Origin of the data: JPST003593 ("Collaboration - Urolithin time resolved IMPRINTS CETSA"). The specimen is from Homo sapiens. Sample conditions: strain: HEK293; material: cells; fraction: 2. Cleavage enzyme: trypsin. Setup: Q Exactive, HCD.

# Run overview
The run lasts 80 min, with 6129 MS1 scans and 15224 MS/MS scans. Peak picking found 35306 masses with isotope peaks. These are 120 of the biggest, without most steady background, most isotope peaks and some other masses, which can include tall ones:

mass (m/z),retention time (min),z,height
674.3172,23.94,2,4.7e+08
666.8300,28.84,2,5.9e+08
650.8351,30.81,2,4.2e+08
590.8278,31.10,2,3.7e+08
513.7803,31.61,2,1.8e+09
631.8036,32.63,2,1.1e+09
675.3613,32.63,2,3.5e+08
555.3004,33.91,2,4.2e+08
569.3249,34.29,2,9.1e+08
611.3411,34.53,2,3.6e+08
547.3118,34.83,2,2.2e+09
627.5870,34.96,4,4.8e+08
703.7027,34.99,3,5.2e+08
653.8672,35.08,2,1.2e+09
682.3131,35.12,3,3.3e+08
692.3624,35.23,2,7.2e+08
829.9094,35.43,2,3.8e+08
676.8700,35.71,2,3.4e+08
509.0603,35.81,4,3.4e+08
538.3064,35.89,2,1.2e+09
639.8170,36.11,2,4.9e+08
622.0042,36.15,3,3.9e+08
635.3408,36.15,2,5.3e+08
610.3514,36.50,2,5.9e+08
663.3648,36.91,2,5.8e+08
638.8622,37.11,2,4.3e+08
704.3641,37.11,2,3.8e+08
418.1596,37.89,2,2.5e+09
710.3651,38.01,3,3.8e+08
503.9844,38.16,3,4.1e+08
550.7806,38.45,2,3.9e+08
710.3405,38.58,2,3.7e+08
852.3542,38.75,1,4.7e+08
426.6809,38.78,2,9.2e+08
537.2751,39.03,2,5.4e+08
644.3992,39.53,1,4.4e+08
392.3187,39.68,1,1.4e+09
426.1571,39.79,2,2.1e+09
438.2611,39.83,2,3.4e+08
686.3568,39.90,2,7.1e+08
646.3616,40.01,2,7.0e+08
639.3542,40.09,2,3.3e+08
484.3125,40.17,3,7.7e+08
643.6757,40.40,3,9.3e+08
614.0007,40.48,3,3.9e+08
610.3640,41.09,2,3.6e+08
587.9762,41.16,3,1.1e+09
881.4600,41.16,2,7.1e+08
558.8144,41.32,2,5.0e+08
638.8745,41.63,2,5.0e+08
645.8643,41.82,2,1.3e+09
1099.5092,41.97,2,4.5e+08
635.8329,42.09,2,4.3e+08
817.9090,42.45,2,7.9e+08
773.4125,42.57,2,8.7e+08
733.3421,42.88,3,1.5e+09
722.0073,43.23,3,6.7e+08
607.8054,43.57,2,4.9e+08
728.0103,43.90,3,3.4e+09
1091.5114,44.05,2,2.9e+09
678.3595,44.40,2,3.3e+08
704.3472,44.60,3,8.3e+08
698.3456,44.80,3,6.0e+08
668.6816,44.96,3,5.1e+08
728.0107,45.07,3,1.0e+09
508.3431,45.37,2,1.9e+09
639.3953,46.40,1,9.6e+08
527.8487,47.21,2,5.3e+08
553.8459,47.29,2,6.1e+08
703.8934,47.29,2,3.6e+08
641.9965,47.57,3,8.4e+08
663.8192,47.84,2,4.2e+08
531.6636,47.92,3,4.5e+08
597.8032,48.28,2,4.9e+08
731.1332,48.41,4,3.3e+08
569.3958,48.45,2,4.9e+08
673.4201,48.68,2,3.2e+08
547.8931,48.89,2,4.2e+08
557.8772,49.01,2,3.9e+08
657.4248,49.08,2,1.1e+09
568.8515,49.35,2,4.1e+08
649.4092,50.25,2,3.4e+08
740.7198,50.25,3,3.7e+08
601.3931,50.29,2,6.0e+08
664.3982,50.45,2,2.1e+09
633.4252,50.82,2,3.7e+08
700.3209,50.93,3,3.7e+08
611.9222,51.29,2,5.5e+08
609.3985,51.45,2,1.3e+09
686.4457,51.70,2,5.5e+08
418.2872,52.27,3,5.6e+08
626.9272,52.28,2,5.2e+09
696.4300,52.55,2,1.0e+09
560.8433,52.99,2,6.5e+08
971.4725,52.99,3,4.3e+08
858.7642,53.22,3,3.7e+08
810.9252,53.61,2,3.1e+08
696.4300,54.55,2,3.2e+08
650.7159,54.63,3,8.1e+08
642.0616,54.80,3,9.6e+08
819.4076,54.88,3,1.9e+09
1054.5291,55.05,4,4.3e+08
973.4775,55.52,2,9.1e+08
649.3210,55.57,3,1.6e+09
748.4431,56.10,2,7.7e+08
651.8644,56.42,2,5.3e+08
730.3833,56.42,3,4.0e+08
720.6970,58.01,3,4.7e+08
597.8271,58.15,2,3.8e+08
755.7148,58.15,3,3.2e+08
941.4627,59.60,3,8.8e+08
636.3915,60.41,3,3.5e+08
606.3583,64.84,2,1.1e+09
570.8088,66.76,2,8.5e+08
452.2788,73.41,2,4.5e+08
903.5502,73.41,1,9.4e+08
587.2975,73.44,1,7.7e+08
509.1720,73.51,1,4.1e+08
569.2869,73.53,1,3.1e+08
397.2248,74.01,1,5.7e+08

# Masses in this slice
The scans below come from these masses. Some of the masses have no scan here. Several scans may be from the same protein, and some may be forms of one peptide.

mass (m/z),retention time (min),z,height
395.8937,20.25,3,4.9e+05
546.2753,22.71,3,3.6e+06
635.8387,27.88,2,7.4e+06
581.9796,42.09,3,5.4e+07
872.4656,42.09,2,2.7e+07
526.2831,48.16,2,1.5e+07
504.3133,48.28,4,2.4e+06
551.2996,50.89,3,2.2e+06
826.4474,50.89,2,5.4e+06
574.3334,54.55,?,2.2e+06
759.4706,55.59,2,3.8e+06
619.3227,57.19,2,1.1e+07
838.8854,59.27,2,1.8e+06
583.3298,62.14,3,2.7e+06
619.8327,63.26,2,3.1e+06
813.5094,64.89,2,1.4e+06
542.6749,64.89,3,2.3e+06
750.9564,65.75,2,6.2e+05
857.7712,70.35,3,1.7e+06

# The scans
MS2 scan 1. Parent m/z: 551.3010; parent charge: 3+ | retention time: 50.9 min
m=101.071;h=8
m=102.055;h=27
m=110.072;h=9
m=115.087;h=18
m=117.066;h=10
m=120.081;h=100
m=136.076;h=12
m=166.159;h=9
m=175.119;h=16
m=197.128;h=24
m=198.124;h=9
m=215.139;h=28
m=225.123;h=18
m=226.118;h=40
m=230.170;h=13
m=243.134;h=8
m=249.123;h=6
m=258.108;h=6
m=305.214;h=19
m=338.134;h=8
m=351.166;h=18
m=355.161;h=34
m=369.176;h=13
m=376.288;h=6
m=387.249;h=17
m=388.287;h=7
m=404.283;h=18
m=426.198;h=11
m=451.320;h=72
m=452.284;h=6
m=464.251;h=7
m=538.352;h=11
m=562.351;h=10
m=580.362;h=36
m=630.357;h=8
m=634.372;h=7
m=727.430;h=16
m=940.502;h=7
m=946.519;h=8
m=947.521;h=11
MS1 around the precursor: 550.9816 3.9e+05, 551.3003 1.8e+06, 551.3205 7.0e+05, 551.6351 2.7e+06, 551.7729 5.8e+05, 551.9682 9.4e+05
Matched peaks:
y1	451.320
y2	580.362
y3	727.430
b2	243.134
y2-H2O	562.351
b2-H2O	225.123
b4-H2O	369.176
a1	102.055
a2	215.139
int. PQ-CO	198.124
int. PQ	226.118
int. QE	258.108
int. PQE	355.161
int. PQEA	426.198
Q immonium	101.071
F immonium	120.081
cleaved tag	305.214
Suggested sequence: ELGSLPQEAFEK(+304.21) (confidence 85%)

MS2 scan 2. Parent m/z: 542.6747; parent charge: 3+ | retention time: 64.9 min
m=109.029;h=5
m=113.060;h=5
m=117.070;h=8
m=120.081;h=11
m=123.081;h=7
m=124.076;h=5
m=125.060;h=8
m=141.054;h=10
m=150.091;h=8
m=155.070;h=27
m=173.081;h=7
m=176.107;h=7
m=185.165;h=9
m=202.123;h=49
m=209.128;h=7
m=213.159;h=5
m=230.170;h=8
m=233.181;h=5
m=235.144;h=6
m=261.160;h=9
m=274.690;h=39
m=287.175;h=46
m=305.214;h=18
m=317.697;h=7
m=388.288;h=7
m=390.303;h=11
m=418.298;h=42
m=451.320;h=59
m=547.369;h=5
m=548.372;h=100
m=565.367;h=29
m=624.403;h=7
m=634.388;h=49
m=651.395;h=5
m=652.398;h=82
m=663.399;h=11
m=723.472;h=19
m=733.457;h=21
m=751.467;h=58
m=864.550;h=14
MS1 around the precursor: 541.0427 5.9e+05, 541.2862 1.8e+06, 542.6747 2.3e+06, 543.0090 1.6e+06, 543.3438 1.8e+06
Matched peaks:
y1	451.320
y2	548.372
y2²⁺	274.690
y3	663.399
b1	418.298
b2	565.367
b3	652.398
b4	751.467
b5	864.550
b3-H2O	634.388
b4-H2O	733.457
a1	390.303
a3	624.403
a4	723.472
int. VI-CO	185.165
int. VI	213.159
F immonium	120.081
cleaved tag	305.214
Suggested sequence: (+304.21)-LFSVIVDPK(+304.21) (confidence 99%)

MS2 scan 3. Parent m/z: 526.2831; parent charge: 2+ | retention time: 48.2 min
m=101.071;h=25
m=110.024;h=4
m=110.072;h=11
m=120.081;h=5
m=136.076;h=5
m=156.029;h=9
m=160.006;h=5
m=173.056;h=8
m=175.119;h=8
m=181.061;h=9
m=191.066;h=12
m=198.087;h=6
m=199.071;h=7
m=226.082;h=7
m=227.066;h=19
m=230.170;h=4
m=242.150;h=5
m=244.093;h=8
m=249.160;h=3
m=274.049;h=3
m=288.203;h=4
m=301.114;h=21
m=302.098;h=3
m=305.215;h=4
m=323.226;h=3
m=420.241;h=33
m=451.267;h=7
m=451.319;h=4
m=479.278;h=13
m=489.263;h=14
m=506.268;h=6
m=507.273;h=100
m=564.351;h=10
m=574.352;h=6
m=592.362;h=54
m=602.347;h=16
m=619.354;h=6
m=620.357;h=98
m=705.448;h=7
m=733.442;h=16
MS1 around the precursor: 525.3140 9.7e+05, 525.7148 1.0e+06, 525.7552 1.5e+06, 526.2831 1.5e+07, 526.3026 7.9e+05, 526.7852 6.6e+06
Matched peaks:
y2	191.066
b1	420.241
b2	507.273
b3	620.357
b4	733.442
y2-H2O	173.056
y3-H2O	301.114
y3-NH3	302.098
b2-H2O	489.263
b3-H2O	602.347
a2	479.278
a3	592.362
a4	705.448
int. LQ	242.150
int. QD	244.093
Q immonium	101.071
cleaved tag	305.215
Suggested sequence: (+304.21)-DSLLQDG (confidence 95%)

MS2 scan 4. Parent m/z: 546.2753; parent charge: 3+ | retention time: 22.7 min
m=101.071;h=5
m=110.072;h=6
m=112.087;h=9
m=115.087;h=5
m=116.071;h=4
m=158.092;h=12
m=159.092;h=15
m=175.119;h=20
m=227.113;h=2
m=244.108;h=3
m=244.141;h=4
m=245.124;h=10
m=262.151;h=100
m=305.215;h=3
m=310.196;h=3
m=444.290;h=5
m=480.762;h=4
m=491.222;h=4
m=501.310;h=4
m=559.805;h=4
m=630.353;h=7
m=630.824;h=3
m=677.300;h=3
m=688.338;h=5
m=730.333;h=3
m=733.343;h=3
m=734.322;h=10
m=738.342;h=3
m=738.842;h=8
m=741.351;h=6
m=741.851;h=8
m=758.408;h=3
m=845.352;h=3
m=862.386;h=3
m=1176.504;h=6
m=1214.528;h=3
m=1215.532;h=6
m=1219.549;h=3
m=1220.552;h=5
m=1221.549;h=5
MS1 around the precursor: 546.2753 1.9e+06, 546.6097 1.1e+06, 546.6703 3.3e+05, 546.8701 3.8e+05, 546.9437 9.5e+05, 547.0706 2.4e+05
Matched peaks:
y1	175.119
y2	262.151
y4	491.222
y5	677.300
y6	734.322
y7	862.386
y10	1176.504
b6²⁺	480.762
b8²⁺	630.824
b9²⁺	688.338
y1-NH3	158.092
y2-H2O	244.141
y2-NH3	245.124
y7-NH3	845.352
b2-NH3	501.310
b3-NH3	630.353
b4-NH3	758.408
int. GW	244.108
Q immonium	101.071
R-NH3 immonium	112.087
W immonium	159.092
cleaved tag	305.215
Suggested sequence: (+304.21)-RGEQQGWNDSR (confidence 99%)

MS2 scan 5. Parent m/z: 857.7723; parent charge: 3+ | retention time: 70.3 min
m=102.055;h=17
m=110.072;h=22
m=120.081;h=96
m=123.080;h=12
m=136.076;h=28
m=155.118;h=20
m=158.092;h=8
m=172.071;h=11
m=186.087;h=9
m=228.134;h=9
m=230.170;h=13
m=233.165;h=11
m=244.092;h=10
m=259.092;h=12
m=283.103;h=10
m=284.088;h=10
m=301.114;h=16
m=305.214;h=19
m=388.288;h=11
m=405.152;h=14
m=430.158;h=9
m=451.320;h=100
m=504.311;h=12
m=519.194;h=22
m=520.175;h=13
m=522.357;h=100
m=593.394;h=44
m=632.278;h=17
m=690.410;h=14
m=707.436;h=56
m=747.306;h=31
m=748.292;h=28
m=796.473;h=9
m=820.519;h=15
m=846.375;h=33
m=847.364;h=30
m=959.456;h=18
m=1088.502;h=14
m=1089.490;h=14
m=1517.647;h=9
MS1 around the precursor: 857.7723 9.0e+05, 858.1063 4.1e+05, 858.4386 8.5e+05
Matched peaks: none
Suggested sequence: unknown

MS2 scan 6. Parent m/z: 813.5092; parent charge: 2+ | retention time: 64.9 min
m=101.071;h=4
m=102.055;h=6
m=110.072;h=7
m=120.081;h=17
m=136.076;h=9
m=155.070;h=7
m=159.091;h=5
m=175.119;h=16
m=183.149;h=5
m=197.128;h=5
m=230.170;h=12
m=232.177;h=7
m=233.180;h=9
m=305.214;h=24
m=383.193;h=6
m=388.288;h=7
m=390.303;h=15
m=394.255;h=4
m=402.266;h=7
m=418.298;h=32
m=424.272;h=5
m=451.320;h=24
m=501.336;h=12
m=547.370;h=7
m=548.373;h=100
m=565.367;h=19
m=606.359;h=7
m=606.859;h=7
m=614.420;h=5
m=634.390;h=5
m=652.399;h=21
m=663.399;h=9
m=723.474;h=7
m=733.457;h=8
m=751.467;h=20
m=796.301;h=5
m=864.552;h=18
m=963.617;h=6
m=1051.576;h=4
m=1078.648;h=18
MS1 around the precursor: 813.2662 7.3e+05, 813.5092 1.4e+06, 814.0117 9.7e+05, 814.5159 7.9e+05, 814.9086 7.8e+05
Same neutral mass as scan 2, at another charge and at about the same time. Shared peaks include that scan's b1, b2, b3, b4, b5, y1, y2 and y3.
Matched peaks:
y1	451.320
y2	548.373
y3	663.399
b1	418.298
b2	565.367
b3	652.399
b4	751.467
b5	864.552
b6	963.617
b7	1078.648
b3-H2O	634.390
b4-H2O	733.457
a1	390.303
a4	723.474
F immonium	120.081
cleaved tag	305.214
Suggested sequence: (+304.21)-LFSVIVDPK(+304.21) (confidence 99%)

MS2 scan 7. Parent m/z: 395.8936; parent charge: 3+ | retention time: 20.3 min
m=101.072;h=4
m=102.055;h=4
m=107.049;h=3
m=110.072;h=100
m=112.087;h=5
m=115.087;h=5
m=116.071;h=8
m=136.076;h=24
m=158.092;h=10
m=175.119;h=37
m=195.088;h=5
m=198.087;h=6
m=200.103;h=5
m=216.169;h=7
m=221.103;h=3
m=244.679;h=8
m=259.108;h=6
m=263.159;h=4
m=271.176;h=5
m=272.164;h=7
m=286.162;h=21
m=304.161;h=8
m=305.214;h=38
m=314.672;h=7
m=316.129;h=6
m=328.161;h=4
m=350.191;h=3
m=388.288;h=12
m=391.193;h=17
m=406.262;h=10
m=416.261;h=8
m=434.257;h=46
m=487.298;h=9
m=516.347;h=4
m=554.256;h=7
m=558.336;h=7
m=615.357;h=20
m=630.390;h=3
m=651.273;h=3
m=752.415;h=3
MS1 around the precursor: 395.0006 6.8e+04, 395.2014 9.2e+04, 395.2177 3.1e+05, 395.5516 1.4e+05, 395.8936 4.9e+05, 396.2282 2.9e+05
Matched peaks:
y1	175.119
y4	416.261
y5	487.298
y6	558.336
y7	615.357
y8	752.415
b1	434.257
b2²⁺	286.162
b3²⁺	314.672
b4²⁺	350.191
y1-NH3	158.092
y2-NH3	271.176
a1	406.262
int. HG	195.088
int. GAA	200.103
E immonium	102.055
H immonium	110.072
R-NH3 immonium	112.087
cleaved tag	305.214
Suggested sequence: (+304.21)-EHGAAGAIR (confidence 90%)

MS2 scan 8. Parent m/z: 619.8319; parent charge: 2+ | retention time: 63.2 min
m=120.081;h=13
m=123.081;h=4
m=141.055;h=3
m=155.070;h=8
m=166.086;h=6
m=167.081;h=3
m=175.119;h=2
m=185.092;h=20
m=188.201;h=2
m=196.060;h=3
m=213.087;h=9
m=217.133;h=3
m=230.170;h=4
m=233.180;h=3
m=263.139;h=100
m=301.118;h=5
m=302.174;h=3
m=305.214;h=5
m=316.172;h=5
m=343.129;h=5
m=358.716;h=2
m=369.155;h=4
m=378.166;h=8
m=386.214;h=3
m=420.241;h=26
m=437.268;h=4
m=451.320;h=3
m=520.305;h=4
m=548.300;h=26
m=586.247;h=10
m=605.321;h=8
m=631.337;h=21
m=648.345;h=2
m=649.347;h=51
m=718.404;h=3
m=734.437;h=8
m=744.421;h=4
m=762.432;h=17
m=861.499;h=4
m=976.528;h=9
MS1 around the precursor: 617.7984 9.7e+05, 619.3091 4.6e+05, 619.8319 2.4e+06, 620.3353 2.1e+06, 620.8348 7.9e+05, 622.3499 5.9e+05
Matched peaks:
y1	166.086
y2	263.139
y3	378.166
b1	420.241
b2	548.300
b3	649.347
b4	762.432
b5	861.499
b6	976.528
b3-H2O	631.337
b4-H2O	744.421
a2	520.305
a4	734.437
int. DP-CO	185.092
int. DP	213.087
F immonium	120.081
cleaved tag	305.214
Suggested sequence: (+304.21)-DQTIVDPF (confidence 99%)

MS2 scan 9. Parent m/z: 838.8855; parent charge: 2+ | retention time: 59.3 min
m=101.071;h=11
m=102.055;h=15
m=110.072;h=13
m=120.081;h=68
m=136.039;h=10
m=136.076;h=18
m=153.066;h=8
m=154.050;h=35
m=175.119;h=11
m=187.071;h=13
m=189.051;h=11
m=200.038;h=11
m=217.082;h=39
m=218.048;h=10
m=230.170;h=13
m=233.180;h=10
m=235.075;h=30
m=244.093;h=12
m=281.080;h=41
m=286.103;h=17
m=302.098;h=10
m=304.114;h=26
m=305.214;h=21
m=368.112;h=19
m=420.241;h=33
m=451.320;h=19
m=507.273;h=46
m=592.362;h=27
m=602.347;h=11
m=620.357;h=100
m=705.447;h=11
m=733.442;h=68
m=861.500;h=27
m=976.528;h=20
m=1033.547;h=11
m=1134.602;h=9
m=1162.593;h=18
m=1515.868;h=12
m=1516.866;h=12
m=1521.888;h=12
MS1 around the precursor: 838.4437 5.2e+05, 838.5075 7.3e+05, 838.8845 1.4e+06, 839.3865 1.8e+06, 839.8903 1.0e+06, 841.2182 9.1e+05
Against scan 3, the neutral mass is about 625.20 Da heavier. Shared peaks include scan 3's b1, b2, b3 and b4.
Matched peaks:
y2	281.080
y3	368.112
b1	420.241
b2	507.273
b3	620.357
b4	733.442
b5	861.500
b6	976.528
b7	1033.547
b8	1162.593
y2-CH4SO	217.082
y3-CH4SO	304.114
b3-H2O	602.347
a3	592.362
a4	705.447
a8	1134.602
int. GE	187.071
int. SM(+15.99)	235.075
int. QD	244.093
int. DGE	302.098
Q immonium	101.071
E immonium	102.055
F immonium	120.081
cleaved tag	305.214
Suggested sequence: (+304.21)-DSLLQDGEFSM(+15.99)D (confidence 99%)

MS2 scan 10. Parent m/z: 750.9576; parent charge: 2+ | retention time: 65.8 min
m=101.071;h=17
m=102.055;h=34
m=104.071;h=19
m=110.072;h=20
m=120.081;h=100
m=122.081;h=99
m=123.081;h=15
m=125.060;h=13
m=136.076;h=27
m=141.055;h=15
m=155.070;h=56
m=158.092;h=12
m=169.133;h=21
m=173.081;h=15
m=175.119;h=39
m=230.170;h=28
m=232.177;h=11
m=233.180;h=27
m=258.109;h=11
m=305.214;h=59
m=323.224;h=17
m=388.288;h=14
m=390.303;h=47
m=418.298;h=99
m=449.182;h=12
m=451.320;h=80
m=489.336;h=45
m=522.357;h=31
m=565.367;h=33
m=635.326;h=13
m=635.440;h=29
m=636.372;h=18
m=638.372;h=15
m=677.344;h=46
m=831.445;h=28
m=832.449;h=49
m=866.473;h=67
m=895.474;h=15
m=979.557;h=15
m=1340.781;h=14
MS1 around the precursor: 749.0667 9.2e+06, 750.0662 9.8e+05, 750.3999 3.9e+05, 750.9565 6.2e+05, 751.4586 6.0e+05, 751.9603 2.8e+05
Matched peaks:
y1	451.320
y2	522.357
y3	635.440
b1	418.298
b2	565.367
b4	866.473
b5	979.557
a1	390.303
int. FWD	449.182
F immonium	120.081
cleaved tag	305.214
Suggested sequence: (+304.21)-LFWDIAK(+304.21) (confidence 95%)

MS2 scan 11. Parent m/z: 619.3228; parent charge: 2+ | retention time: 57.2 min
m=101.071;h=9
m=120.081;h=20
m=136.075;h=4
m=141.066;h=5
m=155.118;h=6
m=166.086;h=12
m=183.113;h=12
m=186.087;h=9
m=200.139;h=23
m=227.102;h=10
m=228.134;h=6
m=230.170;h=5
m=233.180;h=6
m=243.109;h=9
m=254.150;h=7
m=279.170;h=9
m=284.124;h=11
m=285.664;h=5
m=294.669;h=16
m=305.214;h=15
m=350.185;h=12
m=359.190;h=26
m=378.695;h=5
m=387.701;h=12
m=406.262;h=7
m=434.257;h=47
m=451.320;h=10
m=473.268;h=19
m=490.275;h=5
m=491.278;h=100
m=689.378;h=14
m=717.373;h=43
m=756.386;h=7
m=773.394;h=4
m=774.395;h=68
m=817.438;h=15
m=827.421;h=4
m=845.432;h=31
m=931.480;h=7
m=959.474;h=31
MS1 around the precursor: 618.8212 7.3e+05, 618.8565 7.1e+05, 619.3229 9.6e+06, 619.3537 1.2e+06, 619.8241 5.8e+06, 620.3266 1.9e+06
Matched peaks:
y1	166.086
y2	279.170
b1	434.257
b2	491.278
b4	717.373
b5	774.395
b6	845.432
b7	959.474
b2-H2O	473.268
b5-H2O	756.386
b6-H2O	827.421
a1	406.262
a4	689.378
a6	817.438
a7	931.480
int. AN	186.087
int. NL-CO	200.139
int. PE	227.102
int. NL	228.134
int. GAN	243.109
int. GPE	284.124
F immonium	120.081
cleaved tag	305.214
Suggested sequence: (+304.21)-EGPEGANLF (confidence 99%)

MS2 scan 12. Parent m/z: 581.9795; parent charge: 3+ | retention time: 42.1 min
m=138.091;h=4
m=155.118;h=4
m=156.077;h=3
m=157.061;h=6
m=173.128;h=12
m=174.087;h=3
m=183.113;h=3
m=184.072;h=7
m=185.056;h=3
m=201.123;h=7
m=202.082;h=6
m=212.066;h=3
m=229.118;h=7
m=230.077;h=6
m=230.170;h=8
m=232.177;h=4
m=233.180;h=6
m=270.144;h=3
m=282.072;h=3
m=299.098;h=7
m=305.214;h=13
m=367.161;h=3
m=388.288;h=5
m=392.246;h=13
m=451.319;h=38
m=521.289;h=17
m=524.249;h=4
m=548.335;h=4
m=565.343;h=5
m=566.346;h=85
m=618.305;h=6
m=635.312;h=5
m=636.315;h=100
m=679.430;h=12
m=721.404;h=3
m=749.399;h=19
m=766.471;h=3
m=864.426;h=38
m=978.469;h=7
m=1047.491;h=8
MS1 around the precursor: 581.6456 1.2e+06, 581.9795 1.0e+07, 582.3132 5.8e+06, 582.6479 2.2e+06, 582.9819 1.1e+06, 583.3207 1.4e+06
Matched peaks:
y1	451.319
y2	566.346
y3	679.430
b1	392.246
b2	521.289
b3	636.315
b4	749.399
b5	864.426
b6	978.469
y2-H2O	548.335
b3-H2O	618.305
b7-H2O	1047.491
a4	721.404
int. SI-CO	173.128
int. NS-CO	174.087
int. SI-H2O	183.113
int. NS-H2O	184.072
int. SI	201.123
int. NS	202.082
int. DL	229.118
int. DN	230.077
cleaved tag	305.214
Suggested sequence: (+304.21)-SEDLDNSIDK(+304.21) (confidence 99%)

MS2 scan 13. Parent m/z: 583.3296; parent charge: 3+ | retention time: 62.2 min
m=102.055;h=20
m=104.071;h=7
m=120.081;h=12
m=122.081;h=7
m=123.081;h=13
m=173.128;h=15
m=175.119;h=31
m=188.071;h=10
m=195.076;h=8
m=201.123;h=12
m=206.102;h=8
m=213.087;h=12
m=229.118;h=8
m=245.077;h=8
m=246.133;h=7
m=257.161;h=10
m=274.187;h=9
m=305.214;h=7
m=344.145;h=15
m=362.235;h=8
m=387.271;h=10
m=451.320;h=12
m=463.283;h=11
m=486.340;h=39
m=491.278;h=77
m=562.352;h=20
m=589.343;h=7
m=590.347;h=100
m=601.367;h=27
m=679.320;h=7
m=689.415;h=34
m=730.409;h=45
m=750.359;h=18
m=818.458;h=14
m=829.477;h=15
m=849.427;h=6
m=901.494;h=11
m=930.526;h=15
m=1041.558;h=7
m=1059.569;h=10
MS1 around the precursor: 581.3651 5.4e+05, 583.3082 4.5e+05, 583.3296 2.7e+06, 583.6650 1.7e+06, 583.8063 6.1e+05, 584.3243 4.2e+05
Matched peaks:
y1	175.119
y2	274.187
y3	387.271
y4	486.340
y5	601.367
y6	730.409
y7	829.477
y8	930.526
y9	1059.569
b1	362.235
b2	491.278
b3	590.347
b4	689.415
b5	818.458
y2-NH3	257.161
y9-H2O	1041.558
b6-H2O	901.494
a2	463.283
a3	562.352
int. TV-CO	173.128
int. TV	201.123
int. EV	229.118
int. ED	245.077
int. VED	344.145
E immonium	102.055
cleaved tag	305.214
Suggested sequence: (+304.21)-GEVVETVEDVIVR (confidence 99%)

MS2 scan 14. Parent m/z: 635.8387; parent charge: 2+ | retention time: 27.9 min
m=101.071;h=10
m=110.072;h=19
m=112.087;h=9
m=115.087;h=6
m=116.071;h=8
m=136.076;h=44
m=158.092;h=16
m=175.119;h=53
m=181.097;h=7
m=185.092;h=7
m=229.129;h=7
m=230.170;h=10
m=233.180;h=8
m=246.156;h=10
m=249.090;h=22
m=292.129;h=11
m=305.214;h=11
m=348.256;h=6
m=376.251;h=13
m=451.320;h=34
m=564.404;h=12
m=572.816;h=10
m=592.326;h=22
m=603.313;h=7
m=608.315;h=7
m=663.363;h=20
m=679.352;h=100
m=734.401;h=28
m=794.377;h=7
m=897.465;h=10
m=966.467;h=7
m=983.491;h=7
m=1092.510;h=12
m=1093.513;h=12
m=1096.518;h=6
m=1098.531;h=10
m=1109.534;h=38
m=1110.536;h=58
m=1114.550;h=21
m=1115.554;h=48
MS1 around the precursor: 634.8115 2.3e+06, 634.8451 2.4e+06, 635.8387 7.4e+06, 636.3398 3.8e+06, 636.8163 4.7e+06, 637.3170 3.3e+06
Matched peaks:
y1	175.119
y2	246.156
y5	608.315
y6	679.352
y7	794.377
b1	376.251
b3	592.326
b4	663.363
b5	734.401
b6	897.465
y1-NH3	158.092
y2-NH3	229.129
a1	348.256
int. YQ	292.129
Q immonium	101.071
R-NH3 immonium	112.087
Y immonium	136.076
cleaved tag	305.214
Suggested sequence: (+304.21)-ATDAAYQAR (confidence 99%)

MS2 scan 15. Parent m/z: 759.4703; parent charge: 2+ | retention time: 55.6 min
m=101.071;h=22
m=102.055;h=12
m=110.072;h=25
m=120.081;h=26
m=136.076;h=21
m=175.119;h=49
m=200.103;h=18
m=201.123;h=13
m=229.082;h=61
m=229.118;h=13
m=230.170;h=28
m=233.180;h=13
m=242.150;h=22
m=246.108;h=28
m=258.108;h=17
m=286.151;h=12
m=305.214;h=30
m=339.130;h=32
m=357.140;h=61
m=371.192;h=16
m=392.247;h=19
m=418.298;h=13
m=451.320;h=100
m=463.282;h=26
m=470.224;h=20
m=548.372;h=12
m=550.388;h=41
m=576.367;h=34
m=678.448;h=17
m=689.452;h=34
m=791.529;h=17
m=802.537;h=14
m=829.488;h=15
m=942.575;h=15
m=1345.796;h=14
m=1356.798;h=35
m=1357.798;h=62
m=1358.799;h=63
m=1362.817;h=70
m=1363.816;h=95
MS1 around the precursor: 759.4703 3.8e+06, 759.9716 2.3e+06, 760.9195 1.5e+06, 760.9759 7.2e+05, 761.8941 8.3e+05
Matched peaks:
y1	175.119
y8	829.488
y9	942.575
b1	392.247
b2	463.282
b3	576.367
b4	689.452
b5	802.537
y2-NH3	286.151
a3	548.372
Q immonium	101.071
cleaved tag	305.214
Suggested sequence: (+304.21)-SAIILATAGLQR (confidence 99%)

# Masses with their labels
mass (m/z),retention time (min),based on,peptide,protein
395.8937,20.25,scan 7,(+304.21)-EHGAAGAIR,-
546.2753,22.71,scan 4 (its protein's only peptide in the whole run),(+304.21)-RGEQQGWNDSR,HABP4 (rests on one peptide)
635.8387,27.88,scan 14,(+304.21)-ATDAAYQAR,BRD8
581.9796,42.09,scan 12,(+304.21)-SEDLDNSIDK(+304.21),SMC3
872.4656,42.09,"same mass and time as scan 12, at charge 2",(+304.21)-SEDLDNSIDK(+304.21),SMC3
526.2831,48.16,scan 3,(+304.21)-DSLLQDG,PFN1
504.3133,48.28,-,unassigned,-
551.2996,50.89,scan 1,ELGSLPQEAFEK(+304.21),SMC3
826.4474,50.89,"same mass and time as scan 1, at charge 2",ELGSLPQEAFEK(+304.21),SMC3
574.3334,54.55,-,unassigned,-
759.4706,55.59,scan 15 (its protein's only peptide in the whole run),(+304.21)-SAIILATAGLQR,HMBS (rests on one peptide)
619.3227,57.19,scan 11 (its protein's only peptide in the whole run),(+304.21)-EGPEGANLF,CELF1 (or a close relative) (rests on one peptide)
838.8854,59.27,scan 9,(+304.21)-DSLLQDGEFSM(+15.99)D,PFN1
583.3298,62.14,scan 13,(+304.21)-GEVVETVEDVIVR,BRD8
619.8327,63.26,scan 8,(+304.21)-DQTIVDPF,SMC3
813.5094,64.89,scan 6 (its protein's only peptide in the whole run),(+304.21)-LFSVIVDPK(+304.21),NUDCD1 (rests on one peptide)
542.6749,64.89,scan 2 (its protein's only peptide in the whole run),(+304.21)-LFSVIVDPK(+304.21),NUDCD1 (rests on one peptide)
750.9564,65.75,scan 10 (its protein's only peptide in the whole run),(+304.21)-LFWDIAK(+304.21),DDX59 (rests on one peptide)
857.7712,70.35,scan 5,unassigned,-

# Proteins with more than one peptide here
- Scans 1, 8 and 12: 3 peptides of Structural maintenance of chromosomes protein 3 (SMC3, Q9UQE7). These scans cover residues 16-23, 880-889 and 945-956 of its 1217 residues.
- Scans 3 and 9: 2 peptides of Profilin-1 (PFN1, P07737). These scans cover residues 76-87 of its 140 residues.
- Scans 13 and 14: 2 peptides of Bromodomain-containing protein 8 (BRD8, Q9H0E9). These scans cover residues 86-98 and 162-170 of its 1235 residues.